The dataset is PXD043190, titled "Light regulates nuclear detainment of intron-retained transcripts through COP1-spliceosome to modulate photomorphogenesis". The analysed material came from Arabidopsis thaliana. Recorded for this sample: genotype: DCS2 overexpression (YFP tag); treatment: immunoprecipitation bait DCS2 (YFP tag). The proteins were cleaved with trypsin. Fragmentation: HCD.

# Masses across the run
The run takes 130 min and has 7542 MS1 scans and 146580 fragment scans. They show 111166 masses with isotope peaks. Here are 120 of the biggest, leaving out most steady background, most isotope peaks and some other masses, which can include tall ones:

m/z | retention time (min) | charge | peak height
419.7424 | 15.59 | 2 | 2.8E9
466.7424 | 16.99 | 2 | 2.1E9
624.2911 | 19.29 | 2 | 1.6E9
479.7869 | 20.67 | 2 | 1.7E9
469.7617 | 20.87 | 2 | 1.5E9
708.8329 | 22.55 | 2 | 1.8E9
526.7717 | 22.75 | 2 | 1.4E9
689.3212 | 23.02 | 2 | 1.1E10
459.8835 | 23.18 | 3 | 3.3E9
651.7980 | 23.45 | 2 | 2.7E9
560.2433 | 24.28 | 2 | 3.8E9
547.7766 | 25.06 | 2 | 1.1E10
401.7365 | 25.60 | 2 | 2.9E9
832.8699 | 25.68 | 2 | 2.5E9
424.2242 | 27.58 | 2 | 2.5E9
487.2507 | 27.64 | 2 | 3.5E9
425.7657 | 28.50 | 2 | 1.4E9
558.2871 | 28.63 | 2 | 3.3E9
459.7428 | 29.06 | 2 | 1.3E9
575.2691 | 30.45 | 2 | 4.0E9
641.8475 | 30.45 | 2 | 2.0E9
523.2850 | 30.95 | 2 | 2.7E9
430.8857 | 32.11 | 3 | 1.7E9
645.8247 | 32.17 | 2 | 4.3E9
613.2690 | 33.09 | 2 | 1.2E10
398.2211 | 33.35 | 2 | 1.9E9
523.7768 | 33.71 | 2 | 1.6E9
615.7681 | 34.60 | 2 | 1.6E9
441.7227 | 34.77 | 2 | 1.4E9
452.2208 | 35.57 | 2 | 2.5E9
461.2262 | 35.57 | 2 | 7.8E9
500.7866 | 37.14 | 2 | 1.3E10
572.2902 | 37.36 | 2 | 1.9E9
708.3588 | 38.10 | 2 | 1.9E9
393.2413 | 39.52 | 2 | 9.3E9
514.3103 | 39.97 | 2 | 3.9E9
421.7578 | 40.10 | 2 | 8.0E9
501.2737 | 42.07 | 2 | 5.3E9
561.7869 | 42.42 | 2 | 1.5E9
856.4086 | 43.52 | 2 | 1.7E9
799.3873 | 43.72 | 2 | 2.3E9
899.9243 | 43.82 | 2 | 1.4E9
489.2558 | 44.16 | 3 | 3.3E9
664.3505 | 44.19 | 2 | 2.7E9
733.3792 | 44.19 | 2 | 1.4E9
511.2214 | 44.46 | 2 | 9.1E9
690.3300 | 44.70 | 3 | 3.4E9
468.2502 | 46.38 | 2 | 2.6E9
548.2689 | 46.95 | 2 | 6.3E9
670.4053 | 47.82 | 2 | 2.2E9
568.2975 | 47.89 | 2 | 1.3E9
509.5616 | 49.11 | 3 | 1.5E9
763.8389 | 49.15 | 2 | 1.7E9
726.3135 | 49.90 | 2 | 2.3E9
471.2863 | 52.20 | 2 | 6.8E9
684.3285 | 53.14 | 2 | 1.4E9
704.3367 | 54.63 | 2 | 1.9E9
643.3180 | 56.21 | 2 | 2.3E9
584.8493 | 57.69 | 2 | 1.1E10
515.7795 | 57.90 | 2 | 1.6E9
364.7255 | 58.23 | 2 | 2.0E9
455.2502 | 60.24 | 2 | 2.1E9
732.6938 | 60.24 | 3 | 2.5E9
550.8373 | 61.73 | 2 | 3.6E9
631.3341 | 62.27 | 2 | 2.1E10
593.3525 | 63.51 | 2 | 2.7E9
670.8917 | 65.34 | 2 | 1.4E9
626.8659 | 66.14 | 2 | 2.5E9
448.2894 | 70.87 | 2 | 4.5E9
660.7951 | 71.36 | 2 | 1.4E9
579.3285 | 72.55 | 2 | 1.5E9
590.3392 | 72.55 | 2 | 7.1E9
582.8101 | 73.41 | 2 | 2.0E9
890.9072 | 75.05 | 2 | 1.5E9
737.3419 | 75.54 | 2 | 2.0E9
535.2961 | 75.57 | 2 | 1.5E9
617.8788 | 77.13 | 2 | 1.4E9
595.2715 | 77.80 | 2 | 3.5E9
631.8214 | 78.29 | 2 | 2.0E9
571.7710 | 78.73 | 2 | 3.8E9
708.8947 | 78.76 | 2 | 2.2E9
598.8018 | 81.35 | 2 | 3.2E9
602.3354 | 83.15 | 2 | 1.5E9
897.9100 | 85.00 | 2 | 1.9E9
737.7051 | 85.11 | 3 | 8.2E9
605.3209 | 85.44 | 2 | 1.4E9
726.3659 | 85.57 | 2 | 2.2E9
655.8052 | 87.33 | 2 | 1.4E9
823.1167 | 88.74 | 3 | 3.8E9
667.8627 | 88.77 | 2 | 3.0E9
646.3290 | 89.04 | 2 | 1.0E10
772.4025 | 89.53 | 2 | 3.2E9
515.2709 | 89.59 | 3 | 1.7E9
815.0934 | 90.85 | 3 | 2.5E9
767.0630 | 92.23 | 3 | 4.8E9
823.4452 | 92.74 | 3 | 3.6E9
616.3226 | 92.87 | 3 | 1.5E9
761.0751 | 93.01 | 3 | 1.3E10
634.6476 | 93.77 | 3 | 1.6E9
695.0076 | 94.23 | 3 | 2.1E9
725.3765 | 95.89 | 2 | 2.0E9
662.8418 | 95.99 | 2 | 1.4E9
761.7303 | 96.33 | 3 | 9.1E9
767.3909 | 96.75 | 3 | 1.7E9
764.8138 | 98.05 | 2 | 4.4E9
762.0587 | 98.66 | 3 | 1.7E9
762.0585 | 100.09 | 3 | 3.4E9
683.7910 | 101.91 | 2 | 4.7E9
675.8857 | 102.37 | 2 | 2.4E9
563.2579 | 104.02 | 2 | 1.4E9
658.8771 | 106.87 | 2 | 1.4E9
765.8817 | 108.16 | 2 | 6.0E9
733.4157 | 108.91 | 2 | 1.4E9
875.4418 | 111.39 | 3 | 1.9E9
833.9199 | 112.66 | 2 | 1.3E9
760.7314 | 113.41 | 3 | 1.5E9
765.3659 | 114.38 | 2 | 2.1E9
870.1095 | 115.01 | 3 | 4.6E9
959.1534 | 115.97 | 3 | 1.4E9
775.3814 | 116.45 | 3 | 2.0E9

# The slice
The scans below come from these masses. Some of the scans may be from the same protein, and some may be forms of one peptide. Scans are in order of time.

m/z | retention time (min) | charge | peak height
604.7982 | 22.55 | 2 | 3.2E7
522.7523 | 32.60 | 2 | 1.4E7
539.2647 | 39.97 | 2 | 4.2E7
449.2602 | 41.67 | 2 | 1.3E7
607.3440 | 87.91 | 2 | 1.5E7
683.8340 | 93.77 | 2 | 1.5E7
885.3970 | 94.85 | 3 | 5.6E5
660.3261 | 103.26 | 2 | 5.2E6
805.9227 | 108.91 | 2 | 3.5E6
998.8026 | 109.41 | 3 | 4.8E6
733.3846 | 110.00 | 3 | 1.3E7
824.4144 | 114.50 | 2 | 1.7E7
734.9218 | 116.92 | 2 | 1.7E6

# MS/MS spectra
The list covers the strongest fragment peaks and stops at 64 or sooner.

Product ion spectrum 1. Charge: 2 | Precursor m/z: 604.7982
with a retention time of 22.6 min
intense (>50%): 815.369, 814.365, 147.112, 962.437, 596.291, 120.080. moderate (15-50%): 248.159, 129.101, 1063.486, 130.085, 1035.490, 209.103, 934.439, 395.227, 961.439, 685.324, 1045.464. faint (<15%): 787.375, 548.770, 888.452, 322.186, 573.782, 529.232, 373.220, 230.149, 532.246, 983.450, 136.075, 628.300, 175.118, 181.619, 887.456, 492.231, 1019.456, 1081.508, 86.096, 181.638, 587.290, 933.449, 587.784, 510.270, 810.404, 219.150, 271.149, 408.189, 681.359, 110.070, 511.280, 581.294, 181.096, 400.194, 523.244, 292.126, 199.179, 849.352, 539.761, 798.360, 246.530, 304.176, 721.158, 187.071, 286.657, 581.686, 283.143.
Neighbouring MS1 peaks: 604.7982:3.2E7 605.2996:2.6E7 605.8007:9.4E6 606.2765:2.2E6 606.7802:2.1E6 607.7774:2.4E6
Rank 1: NREEVGEFTK (0.99)
Source protein: Lipoxygenase 2, chloroplastic (LOX2, P38418)
Identified fragments: [(147.112, "y1"), (248.159, "y2"), (395.227, "y3"), (581.294, "y5"), (271.149, "b2"), (400.194, "b3"), (529.232, "b4"), (628.300, "b5"), (685.324, "b6"), (814.365, "b7"), (961.439, "b8"), (129.101, "y1-H2O"), (130.085, "y1-NH3"), (230.149, "y2-H2O"), (1045.464, "b9-NH3"), (596.291, "precursor-NH3^2"), (120.080, "immonium F")]

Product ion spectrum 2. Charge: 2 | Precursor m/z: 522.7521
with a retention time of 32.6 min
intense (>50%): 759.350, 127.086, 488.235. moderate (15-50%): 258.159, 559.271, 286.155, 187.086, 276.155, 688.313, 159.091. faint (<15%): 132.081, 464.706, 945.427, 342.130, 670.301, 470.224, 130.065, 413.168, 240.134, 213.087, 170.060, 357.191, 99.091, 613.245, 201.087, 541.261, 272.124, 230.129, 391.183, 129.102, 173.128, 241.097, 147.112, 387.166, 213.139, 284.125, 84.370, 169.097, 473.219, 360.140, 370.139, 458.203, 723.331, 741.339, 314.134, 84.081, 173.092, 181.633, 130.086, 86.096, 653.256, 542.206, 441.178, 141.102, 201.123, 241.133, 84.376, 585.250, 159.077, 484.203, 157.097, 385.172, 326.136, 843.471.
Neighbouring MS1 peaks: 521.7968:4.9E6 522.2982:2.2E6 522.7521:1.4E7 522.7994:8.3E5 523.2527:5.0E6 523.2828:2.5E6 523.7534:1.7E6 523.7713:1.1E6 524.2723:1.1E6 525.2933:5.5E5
Rank 1: VWAEAPDEK (0.99)
Source protein: Lipoxygenase 2, chloroplastic (LOX2, P38418)
Identified fragments: [(147.112, "y1"), (276.155, "y2"), (391.183, "y3"), (488.235, "y4"), (559.271, "y5"), (688.313, "y6"), (759.350, "y7"), (945.427, "y8"), (473.219, "y8^2"), (286.155, "b2"), (357.191, "b3"), (129.102, "y1-H2O"), (130.086, "y1-NH3"), (470.224, "y4-H2O"), (541.261, "y5-H2O"), (670.301, "y6-H2O"), (741.339, "y7-H2O"), (464.706, "y8-NH3^2"), (258.159, "a2"), (141.102, "int AP-CO"), (169.097, "int AP"), (173.092, "int AE-CO"), (201.087, "int AE"), (213.087, "int PD"), (272.124, "int AEA"), (284.125, "int APD"), (342.130, "int PDE"), (387.166, "int WAE"), (413.168, "int EAPD"), (458.203, "int WAEA"), (84.081, "immonium K-NH3"), (159.091, "immonium W")]

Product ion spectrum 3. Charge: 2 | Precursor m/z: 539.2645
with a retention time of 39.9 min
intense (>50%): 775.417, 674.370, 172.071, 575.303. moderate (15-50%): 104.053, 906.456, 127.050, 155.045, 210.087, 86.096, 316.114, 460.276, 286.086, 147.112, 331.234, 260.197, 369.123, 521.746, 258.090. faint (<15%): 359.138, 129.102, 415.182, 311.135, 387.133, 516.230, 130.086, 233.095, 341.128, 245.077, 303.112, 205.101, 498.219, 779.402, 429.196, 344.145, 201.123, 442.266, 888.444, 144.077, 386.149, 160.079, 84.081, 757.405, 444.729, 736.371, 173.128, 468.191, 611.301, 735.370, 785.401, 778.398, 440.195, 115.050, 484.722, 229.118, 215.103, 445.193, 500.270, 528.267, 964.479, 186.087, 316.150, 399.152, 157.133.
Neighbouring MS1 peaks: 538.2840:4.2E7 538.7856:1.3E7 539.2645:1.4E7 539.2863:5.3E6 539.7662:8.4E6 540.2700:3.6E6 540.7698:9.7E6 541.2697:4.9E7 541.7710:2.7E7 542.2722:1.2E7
Rank 1: GNMTVDEALK (0.99)
Source protein: Lipoxygenase 2, chloroplastic (LOX2, P38418)
Identified fragments: [(147.112, "y1"), (260.197, "y2"), (331.234, "y3"), (460.276, "y4"), (575.303, "y5"), (674.370, "y6"), (775.417, "y7"), (906.456, "y8"), (172.071, "b2"), (303.112, "b3"), (129.102, "y1-H2O"), (130.086, "y1-NH3"), (442.266, "y4-H2O"), (757.405, "y7-H2O"), (888.444, "y8-H2O"), (444.729, "y8-H2O^2"), (155.045, "b2-NH3"), (286.086, "b3-NH3"), (386.149, "b4-H2O"), (387.133, "b4-NH3"), (144.077, "a2"), (173.128, "int TV-CO"), (201.123, "int TV"), (205.101, "int MT-CO"), (215.103, "int VD"), (233.095, "int MT"), (245.077, "int DE"), (316.114, "int DEA"), (316.150, "int TVD"), (344.145, "int VDE"), (415.182, "int VDEA"), (429.196, "int DEAL"), (445.193, "int TVDE"), (84.081, "immonium K-NH3"), (86.096, "immonium L/I"), (104.053, "immonium M")]

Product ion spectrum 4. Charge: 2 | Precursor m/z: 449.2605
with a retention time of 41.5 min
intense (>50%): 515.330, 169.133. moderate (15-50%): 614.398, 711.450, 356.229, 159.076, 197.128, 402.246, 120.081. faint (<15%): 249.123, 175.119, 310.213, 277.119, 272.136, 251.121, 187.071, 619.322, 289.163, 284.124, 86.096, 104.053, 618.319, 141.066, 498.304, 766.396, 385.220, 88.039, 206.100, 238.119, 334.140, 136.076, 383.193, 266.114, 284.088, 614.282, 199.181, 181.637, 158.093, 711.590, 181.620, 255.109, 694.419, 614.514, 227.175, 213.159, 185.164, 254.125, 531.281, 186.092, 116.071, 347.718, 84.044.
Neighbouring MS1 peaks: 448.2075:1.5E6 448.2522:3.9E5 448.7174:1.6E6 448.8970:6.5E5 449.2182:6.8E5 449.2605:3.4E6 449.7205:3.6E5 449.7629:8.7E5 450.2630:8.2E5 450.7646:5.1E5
Rank 1: DAPVLINR (0.99)
Source protein: Lipoxygenase 2, chloroplastic (LOX2, P38418)
Identified fragments: [(175.119, "y1"), (289.163, "y2"), (402.246, "y3"), (515.330, "y4"), (614.398, "y5"), (711.450, "y6"), (356.229, "y6^2"), (187.071, "b2"), (284.124, "b3"), (383.193, "b4"), (158.093, "y1-NH3"), (272.136, "y2-NH3"), (385.220, "y3-NH3"), (498.304, "y4-NH3"), (694.419, "y6-NH3"), (347.718, "y6-NH3^2"), (266.114, "b3-H2O"), (88.039, "a1"), (159.076, "a2"), (169.133, "int PV-CO"), (185.164, "int VL-CO"), (197.128, "int PV"), (199.181, "int LI-CO"), (213.159, "int VL"), (227.175, "int LI"), (310.213, "int PVL"), (86.096, "immonium L/I")]

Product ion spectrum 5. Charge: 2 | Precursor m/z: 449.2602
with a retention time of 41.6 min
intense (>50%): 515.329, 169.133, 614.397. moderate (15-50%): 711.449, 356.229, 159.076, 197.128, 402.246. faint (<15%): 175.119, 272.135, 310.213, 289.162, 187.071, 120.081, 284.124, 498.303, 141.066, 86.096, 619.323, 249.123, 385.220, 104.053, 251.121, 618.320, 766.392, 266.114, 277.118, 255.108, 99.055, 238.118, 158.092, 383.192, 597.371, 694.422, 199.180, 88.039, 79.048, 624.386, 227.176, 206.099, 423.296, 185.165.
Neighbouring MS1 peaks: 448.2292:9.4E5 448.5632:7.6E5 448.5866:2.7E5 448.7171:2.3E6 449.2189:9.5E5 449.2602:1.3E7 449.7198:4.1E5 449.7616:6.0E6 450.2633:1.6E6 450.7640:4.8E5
The same precursor as scan 4 and at about the same time. Recurring here: scan 4's b4, y1, y2, y3, y4, y5, y6 and y6^2.
Rank 1: DAPVLINR (0.99)
Source protein: Lipoxygenase 2, chloroplastic (LOX2, P38418)
Identified fragments: [(175.119, "y1"), (289.162, "y2"), (402.246, "y3"), (515.329, "y4"), (614.397, "y5"), (711.449, "y6"), (356.229, "y6^2"), (187.071, "b2"), (284.124, "b3"), (383.192, "b4"), (158.092, "y1-NH3"), (272.135, "y2-NH3"), (385.220, "y3-NH3"), (498.303, "y4-NH3"), (597.371, "y5-NH3"), (694.422, "y6-NH3"), (266.114, "b3-H2O"), (88.039, "a1"), (159.076, "a2"), (169.133, "int PV-CO"), (197.128, "int PV"), (199.180, "int LI-CO"), (227.176, "int LI"), (310.213, "int PVL"), (423.296, "int PVLI"), (86.096, "immonium L/I")]

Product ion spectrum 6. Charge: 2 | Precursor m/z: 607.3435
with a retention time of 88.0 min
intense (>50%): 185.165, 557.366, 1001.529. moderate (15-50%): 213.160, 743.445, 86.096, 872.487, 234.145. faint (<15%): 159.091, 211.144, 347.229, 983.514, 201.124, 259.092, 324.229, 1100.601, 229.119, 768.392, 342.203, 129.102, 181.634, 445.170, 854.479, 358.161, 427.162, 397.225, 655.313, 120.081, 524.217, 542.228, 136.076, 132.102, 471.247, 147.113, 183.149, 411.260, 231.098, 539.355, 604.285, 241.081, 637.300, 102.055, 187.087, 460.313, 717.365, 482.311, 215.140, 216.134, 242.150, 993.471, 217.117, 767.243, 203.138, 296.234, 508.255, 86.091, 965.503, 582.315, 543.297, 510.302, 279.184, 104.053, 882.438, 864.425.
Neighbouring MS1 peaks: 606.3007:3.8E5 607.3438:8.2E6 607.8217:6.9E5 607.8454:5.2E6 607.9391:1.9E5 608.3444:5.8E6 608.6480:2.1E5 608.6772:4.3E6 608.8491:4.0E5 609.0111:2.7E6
Rank 1: LVEEWPLISK (0.99)
Source protein: Lipoxygenase 2, chloroplastic (LOX2, P38418)
Identified fragments: [(147.113, "y1"), (234.145, "y2"), (347.229, "y3"), (460.313, "y4"), (557.366, "y5"), (279.184, "y5^2"), (743.445, "y6"), (872.487, "y7"), (1001.529, "y8"), (1100.601, "y9"), (213.160, "b2"), (342.203, "b3"), (471.247, "b4"), (129.102, "y1-H2O"), (216.134, "y2-H2O"), (217.117, "y2-NH3"), (539.355, "y5-H2O"), (854.479, "y7-H2O"), (983.514, "y8-H2O"), (185.165, "a2"), (183.149, "int PL-CO"), (201.124, "int IS"), (211.144, "int PL"), (229.119, "int VE"), (231.098, "int EE-CO"), (241.081, "int EE-H2O"), (259.092, "int EE"), (324.229, "int PLI"), (358.161, "int VEE"), (397.225, "int WPL"), (411.260, "int PLIS"), (427.162, "int EEW-H2O"), (445.170, "int EEW"), (542.228, "int EEWP"), (86.096, "immonium L/I"), (102.055, "immonium E"), (159.091, "immonium W")]

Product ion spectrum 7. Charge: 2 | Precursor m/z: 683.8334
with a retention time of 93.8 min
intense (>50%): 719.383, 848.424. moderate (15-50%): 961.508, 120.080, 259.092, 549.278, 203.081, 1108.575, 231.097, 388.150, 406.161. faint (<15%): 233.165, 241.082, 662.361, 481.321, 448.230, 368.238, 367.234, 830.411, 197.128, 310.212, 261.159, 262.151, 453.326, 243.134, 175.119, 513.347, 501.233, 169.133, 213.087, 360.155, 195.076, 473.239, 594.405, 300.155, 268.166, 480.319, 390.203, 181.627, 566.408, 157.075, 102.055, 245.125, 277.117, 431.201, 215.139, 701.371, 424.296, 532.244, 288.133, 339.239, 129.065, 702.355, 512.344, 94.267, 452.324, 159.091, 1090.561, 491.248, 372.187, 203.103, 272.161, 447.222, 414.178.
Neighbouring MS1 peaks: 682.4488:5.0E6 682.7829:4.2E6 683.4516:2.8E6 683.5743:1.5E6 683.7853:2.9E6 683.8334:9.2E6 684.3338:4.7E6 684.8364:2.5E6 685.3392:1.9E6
Rank 1: EEFLEGITWSR (0.99)
Source protein: Lipoxygenase 2, chloroplastic (LOX2, P38418)
Identified fragments: [(175.119, "y1"), (262.151, "y2"), (448.230, "y3"), (549.278, "y4"), (662.361, "y5"), (719.383, "y6"), (848.424, "y7"), (961.508, "y8"), (1108.575, "y9"), (259.092, "b2"), (406.161, "b3"), (245.125, "y2-NH3"), (431.201, "y3-NH3"), (701.371, "y6-H2O"), (702.355, "y6-NH3"), (830.411, "y7-H2O"), (1090.561, "y9-H2O"), (241.082, "b2-H2O"), (388.150, "b3-H2O"), (501.233, "b4-H2O"), (102.055, "a1"), (231.097, "a2"), (197.128, "int IT-H2O"), (215.139, "int IT"), (233.165, "int FL-CO"), (243.134, "int LE"), (261.159, "int FL"), (272.161, "int GIT"), (277.117, "int EF"), (288.133, "int TW"), (300.155, "int LEG"), (390.203, "int EFL"), (447.222, "int FLEG"), (120.080, "immonium F"), (159.091, "immonium W")]

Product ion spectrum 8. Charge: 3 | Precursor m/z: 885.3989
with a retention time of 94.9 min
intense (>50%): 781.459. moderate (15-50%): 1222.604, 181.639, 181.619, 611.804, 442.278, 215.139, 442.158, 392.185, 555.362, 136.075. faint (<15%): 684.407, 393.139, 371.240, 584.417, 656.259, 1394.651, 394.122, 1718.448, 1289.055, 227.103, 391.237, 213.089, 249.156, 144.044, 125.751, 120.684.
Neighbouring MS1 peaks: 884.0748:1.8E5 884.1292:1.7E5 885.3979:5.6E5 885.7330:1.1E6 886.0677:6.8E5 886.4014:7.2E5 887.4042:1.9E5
Rank 1: IYDYDVYNDVGDPDNDPELARPV (0.90)
Source protein: Lipoxygenase 2, chloroplastic (LOX2, P38418)
Identified fragments: [(215.139, "y2"), (371.240, "y3"), (442.278, "y4"), (555.362, "y5"), (684.407, "y6"), (781.459, "y7"), (391.237, "y7^2"), (1222.604, "y11"), (611.804, "y11^2"), (1394.651, "y13"), (392.185, "b3"), (249.156, "a2"), (213.089, "int DP"), (227.103, "int PE"), (393.139, "int YND"), (394.122, "int DYD"), (442.158, "int YDY"), (136.075, "immonium Y")]

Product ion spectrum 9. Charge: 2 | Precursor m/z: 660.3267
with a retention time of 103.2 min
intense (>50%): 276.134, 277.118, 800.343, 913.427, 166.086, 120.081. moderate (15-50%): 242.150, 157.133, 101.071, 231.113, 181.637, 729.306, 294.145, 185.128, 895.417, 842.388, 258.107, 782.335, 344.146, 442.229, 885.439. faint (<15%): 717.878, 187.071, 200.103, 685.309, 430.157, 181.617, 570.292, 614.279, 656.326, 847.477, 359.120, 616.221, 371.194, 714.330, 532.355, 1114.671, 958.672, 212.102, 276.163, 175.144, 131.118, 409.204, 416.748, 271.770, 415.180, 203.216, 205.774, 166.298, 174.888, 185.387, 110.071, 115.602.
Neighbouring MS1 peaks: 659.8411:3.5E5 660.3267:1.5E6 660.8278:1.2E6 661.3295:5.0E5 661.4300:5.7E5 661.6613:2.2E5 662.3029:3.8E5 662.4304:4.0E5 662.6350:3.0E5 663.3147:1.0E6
Rank 1: ALGEAQDDILQF (0.99)
Source protein: Lipoxygenase 2, chloroplastic (LOX2, P38418)
Identified fragments: [(166.086, "y1"), (294.145, "y2"), (185.128, "b2"), (242.150, "b3"), (371.194, "b4"), (442.229, "b5"), (570.292, "b6"), (685.309, "b7"), (800.343, "b8"), (913.427, "b9"), (276.134, "y2-H2O"), (277.118, "y2-NH3"), (782.335, "b8-H2O"), (895.417, "b9-H2O"), (157.133, "a2"), (187.071, "int GE"), (200.103, "int AQ"), (258.107, "int GEA"), (344.146, "int DDI"), (359.120, "int QDD"), (430.157, "int AQDD"), (101.071, "immonium Q"), (120.081, "immonium F")]

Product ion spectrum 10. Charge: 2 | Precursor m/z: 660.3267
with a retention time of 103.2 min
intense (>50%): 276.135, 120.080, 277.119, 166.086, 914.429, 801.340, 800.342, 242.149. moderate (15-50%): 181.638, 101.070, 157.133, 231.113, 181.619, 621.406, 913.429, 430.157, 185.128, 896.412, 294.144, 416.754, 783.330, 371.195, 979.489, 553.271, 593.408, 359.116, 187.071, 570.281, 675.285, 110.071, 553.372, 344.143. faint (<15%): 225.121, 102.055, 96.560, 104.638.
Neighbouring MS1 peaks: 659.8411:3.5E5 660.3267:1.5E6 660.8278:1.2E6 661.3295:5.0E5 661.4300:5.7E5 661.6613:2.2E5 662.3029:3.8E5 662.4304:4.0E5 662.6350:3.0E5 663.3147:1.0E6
Same precursor as scan 9 and at about the same time. The peaks in common include scan 9's b2, b3, b4, b6, b8, b9, y1 and y2.
Rank 1: ALGEAQDDILQF (0.99)
Source protein: Lipoxygenase 2, chloroplastic (LOX2, P38418)
Identified fragments: [(166.086, "y1"), (294.144, "y2"), (185.128, "b2"), (242.149, "b3"), (371.195, "b4"), (570.281, "b6"), (800.342, "b8"), (913.429, "b9"), (276.135, "y2-H2O"), (277.119, "y2-NH3"), (157.133, "a2"), (187.071, "int GE"), (344.143, "int DDI"), (359.116, "int QDD"), (430.157, "int AQDD"), (101.070, "immonium Q"), (102.055, "immonium E"), (120.080, "immonium F"), (801.340, "b8 M+1")]

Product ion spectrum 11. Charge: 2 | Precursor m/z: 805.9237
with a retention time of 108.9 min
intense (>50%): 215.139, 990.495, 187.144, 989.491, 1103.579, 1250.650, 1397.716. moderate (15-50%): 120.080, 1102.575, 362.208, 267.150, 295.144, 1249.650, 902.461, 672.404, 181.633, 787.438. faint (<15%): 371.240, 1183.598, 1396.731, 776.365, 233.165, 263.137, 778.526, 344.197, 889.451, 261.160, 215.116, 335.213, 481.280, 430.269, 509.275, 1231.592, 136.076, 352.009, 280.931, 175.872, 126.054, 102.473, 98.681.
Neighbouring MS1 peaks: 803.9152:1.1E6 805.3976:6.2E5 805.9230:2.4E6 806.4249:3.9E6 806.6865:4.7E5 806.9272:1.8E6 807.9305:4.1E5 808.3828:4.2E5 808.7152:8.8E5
Rank 1: TLFFLSDDSTLRPV (0.99)
Source protein: Lipoxygenase 2, chloroplastic (LOX2, P38418)
Identified fragments: [(371.240, "y3"), (672.404, "y6"), (787.438, "y7"), (902.461, "y8"), (989.491, "y9"), (1102.575, "y10"), (1249.650, "y11"), (215.139, "b2"), (362.208, "b3"), (509.275, "b4"), (344.197, "b3-H2O"), (187.144, "a2"), (481.280, "a4"), (233.165, "int LF-CO"), (261.160, "int LF"), (267.150, "int FF-CO"), (295.144, "int FF"), (120.080, "immonium F"), (990.495, "y9 M+1")]

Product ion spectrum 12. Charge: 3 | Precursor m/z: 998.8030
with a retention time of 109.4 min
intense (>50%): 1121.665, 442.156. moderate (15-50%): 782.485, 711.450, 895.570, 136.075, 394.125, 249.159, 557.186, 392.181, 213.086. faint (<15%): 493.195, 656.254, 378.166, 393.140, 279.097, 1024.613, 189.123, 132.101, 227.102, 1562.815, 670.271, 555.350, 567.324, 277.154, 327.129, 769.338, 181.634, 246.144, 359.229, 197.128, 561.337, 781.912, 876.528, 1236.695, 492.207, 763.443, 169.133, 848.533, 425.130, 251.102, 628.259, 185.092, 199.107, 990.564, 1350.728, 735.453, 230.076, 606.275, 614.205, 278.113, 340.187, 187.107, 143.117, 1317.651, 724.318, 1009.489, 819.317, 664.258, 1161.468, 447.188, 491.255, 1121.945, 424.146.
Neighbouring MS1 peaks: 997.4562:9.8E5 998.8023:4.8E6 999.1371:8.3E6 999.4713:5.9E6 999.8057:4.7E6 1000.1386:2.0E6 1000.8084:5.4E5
Relative to scan 8, this peptide measures about 340.21 Da heavier. The peaks in common include scan 8's b3. Moved by the same mass: scan 8's y2 to 555.350 (y6 here), y3 to 711.450 (y7 here), y4 to 782.485 (y8 here), y5 to 895.570 (y9 here), y6 to 1024.613 (y10 here).
Rank 1: IYDYDVYNDVGDPDNDPELARPVIGGL (0.99)
Source protein: Lipoxygenase 2, chloroplastic (LOX2, P38418)
Identified fragments: [(132.101, "y1"), (189.123, "y2"), (246.144, "y3"), (359.229, "y4"), (555.350, "y6"), (711.450, "y7"), (782.485, "y8"), (895.570, "y9"), (1024.613, "y10"), (1121.665, "y11"), (561.337, "y11^2"), (1236.695, "y12"), (1350.728, "y13"), (1562.815, "y15"), (781.912, "y15^2"), (277.154, "b2"), (392.181, "b3"), (670.271, "b5"), (769.338, "b6"), (1161.468, "b9"), (249.159, "a2"), (169.133, "int PV-CO"), (185.092, "int DP-CO"), (197.128, "int PV"), (199.107, "int PE-CO"), (213.086, "int DP"), (227.102, "int PE"), (230.076, "int ND"), (251.102, "int YD-CO"), (278.113, "int YN"), (279.097, "int YD"), (327.129, "int PDN"), (340.187, "int PEL"), (378.166, "int YDV"), (393.140, "int YND"), (394.125, "int DYD"), (442.156, "int DPDN"), (492.207, "int DVYN"), (493.195, "int DYDV"), (557.186, "int YDYD"), (567.324, "int PELAR"), (136.075, "immonium Y")]

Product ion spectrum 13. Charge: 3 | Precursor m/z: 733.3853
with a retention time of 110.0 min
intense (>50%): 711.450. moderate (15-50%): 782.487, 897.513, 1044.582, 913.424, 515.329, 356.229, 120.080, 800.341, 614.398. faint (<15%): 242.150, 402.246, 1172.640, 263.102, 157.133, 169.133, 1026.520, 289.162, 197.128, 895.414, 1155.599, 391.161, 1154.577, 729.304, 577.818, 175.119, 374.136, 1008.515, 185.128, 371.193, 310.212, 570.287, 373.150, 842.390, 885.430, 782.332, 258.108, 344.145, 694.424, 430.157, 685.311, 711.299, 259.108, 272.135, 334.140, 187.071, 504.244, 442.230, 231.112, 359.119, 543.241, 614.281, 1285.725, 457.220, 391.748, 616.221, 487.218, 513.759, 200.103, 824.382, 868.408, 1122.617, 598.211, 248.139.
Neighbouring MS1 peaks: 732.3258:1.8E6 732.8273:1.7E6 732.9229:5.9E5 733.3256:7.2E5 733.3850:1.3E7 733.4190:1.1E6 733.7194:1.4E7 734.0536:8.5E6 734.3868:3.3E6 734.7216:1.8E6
Against scan 9, this peptide measures about 878.50 Da heavier. Recurring here: that scan's b2, b3, b4, b5, b6, b7, b8 and b9. Moved by the same mass: scan 9's y1 to 1044.582 (y9 here), y2 to 1172.640 (y10 here).
Rank 1: ALGEAQDDILQFDAPVLINR (0.99)
Source protein: Lipoxygenase 2, chloroplastic (LOX2, P38418)
Identified fragments: [(175.119, "y1"), (289.162, "y2"), (402.246, "y3"), (515.329, "y4"), (614.398, "y5"), (711.450, "y6"), (356.229, "y6^2"), (782.487, "y7"), (391.748, "y7^2"), (897.513, "y8"), (1044.582, "y9"), (1172.640, "y10"), (1285.725, "y11"), (185.128, "b2"), (242.150, "b3"), (371.193, "b4"), (442.230, "b5"), (570.287, "b6"), (685.311, "b7"), (800.341, "b8"), (913.424, "b9"), (1154.577, "b11"), (272.135, "y2-NH3"), (694.424, "y6-NH3"), (577.818, "y10-H2O^2"), (782.332, "b8-H2O"), (895.414, "b9-H2O"), (157.133, "a2"), (885.430, "a9"), (169.133, "int PV-CO"), (187.071, "int GE"), (197.128, "int PV"), (200.103, "int AQ"), (258.108, "int GEA"), (263.102, "int FD"), (310.212, "int PVL"), (334.140, "int FDA"), (344.145, "int DDI"), (359.119, "int QDD"), (391.161, "int QFD"), (430.157, "int AQDD"), (504.244, "int LQFD"), (120.080, "immonium F")]

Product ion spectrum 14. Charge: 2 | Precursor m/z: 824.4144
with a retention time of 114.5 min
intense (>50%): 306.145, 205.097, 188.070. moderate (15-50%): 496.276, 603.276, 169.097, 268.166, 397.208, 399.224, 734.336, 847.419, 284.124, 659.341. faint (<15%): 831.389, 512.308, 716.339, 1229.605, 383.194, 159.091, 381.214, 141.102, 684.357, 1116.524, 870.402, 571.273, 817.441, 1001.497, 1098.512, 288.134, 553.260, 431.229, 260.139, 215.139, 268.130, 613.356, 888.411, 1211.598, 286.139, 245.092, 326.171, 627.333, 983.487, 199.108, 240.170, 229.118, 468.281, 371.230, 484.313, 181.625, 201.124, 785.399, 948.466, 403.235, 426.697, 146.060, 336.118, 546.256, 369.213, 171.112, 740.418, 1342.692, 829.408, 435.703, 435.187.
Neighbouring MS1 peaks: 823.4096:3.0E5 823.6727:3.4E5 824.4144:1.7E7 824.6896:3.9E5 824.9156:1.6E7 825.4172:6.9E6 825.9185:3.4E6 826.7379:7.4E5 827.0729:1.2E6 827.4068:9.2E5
Rank 1: LDPAVYGDPTSLITW (0.99)
Source protein: Lipoxygenase 2, chloroplastic (LOX2, P38418)
Identified fragments: [(205.097, "y1"), (306.145, "y2"), (817.441, "y7"), (229.118, "b2"), (326.171, "b3"), (397.208, "b4"), (496.276, "b5"), (659.341, "b6"), (831.389, "b8"), (1116.524, "b11"), (1229.605, "b12"), (1342.692, "b13"), (288.134, "y2-H2O"), (1098.512, "b11-H2O"), (1211.598, "b12-H2O"), (201.124, "a2"), (369.213, "a4"), (468.281, "a5"), (141.102, "int PA-CO"), (169.097, "int PA"), (171.112, "int AV"), (199.108, "int PT"), (215.139, "int IT"), (268.130, "int PTS-H2O"), (268.166, "int PAV"), (284.124, "int DPA"), (286.139, "int PTS"), (336.118, "int YGD"), (383.194, "int DPAV"), (399.224, "int PTSL"), (431.229, "int PAVY"), (435.187, "int VYGD"), (512.308, "int PTSLI"), (603.276, "int PAVYGD"), (613.356, "int PTSLIT"), (159.091, "immonium W")]

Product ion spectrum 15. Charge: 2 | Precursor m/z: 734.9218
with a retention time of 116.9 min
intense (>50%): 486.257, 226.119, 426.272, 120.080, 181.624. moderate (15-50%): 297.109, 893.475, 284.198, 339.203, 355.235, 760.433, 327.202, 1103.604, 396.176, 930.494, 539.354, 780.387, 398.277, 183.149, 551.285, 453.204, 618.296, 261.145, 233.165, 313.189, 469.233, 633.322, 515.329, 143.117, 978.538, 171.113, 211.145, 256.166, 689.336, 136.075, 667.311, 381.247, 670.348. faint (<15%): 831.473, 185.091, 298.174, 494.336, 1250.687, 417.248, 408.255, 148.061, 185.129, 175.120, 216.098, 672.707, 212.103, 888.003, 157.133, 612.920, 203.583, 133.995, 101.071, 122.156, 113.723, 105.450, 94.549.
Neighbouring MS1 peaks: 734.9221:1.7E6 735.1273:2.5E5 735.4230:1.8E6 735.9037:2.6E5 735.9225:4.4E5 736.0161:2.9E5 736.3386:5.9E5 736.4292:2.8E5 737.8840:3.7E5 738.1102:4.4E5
Rank 1: AVLAALPSIFPQIE (0.99)
Source protein: Lipoxygenase 2, chloroplastic (LOX2, P38418)
Identified fragments: [(148.061, "y1"), (261.145, "y2"), (486.257, "y4"), (633.322, "y5"), (930.494, "y8"), (171.113, "b2"), (284.198, "b3"), (355.235, "b4"), (426.272, "b5"), (539.354, "b6"), (469.233, "y4-NH3"), (143.117, "a2"), (398.277, "a5"), (256.166, "int LAA"), (298.174, "int LPS"), (339.203, "int PQI"), (101.071, "immonium Q"), (120.080, "immonium F")]

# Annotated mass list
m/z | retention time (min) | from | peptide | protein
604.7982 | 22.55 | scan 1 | NREEVGEFTK | LOX2
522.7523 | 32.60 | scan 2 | VWAEAPDEK | LOX2
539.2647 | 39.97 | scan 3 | GNMTVDEALK | LOX2
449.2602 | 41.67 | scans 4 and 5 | DAPVLINR | LOX2
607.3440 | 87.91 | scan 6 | LVEEWPLISK | LOX2
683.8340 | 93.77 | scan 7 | EEFLEGITWSR | LOX2
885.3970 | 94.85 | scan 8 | IYDYDVYNDVGDPDNDPELARPV | LOX2
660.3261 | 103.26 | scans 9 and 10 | ALGEAQDDILQF | LOX2
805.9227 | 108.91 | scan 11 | TLFFLSDDSTLRPV | LOX2
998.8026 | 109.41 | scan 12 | IYDYDVYNDVGDPDNDPELARPVIGGL | LOX2
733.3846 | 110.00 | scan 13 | ALGEAQDDILQFDAPVLINR | LOX2
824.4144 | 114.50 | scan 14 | LDPAVYGDPTSLITW | LOX2
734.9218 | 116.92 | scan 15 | AVLAALPSIFPQIE | LOX2

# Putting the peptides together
- Scans 1, 2, 3, 4, 5, 6, 7, 8, 9, 10, 11, 12, 13, 14 and 15: 13 peptides of Lipoxygenase 2, chloroplastic (LOX2, P38418). These scans cover residues 83-93, 128-136, 227-236, 240-266, 315-328, 370-389, 415-439, 448-457 and 490-503 of its 896 residues.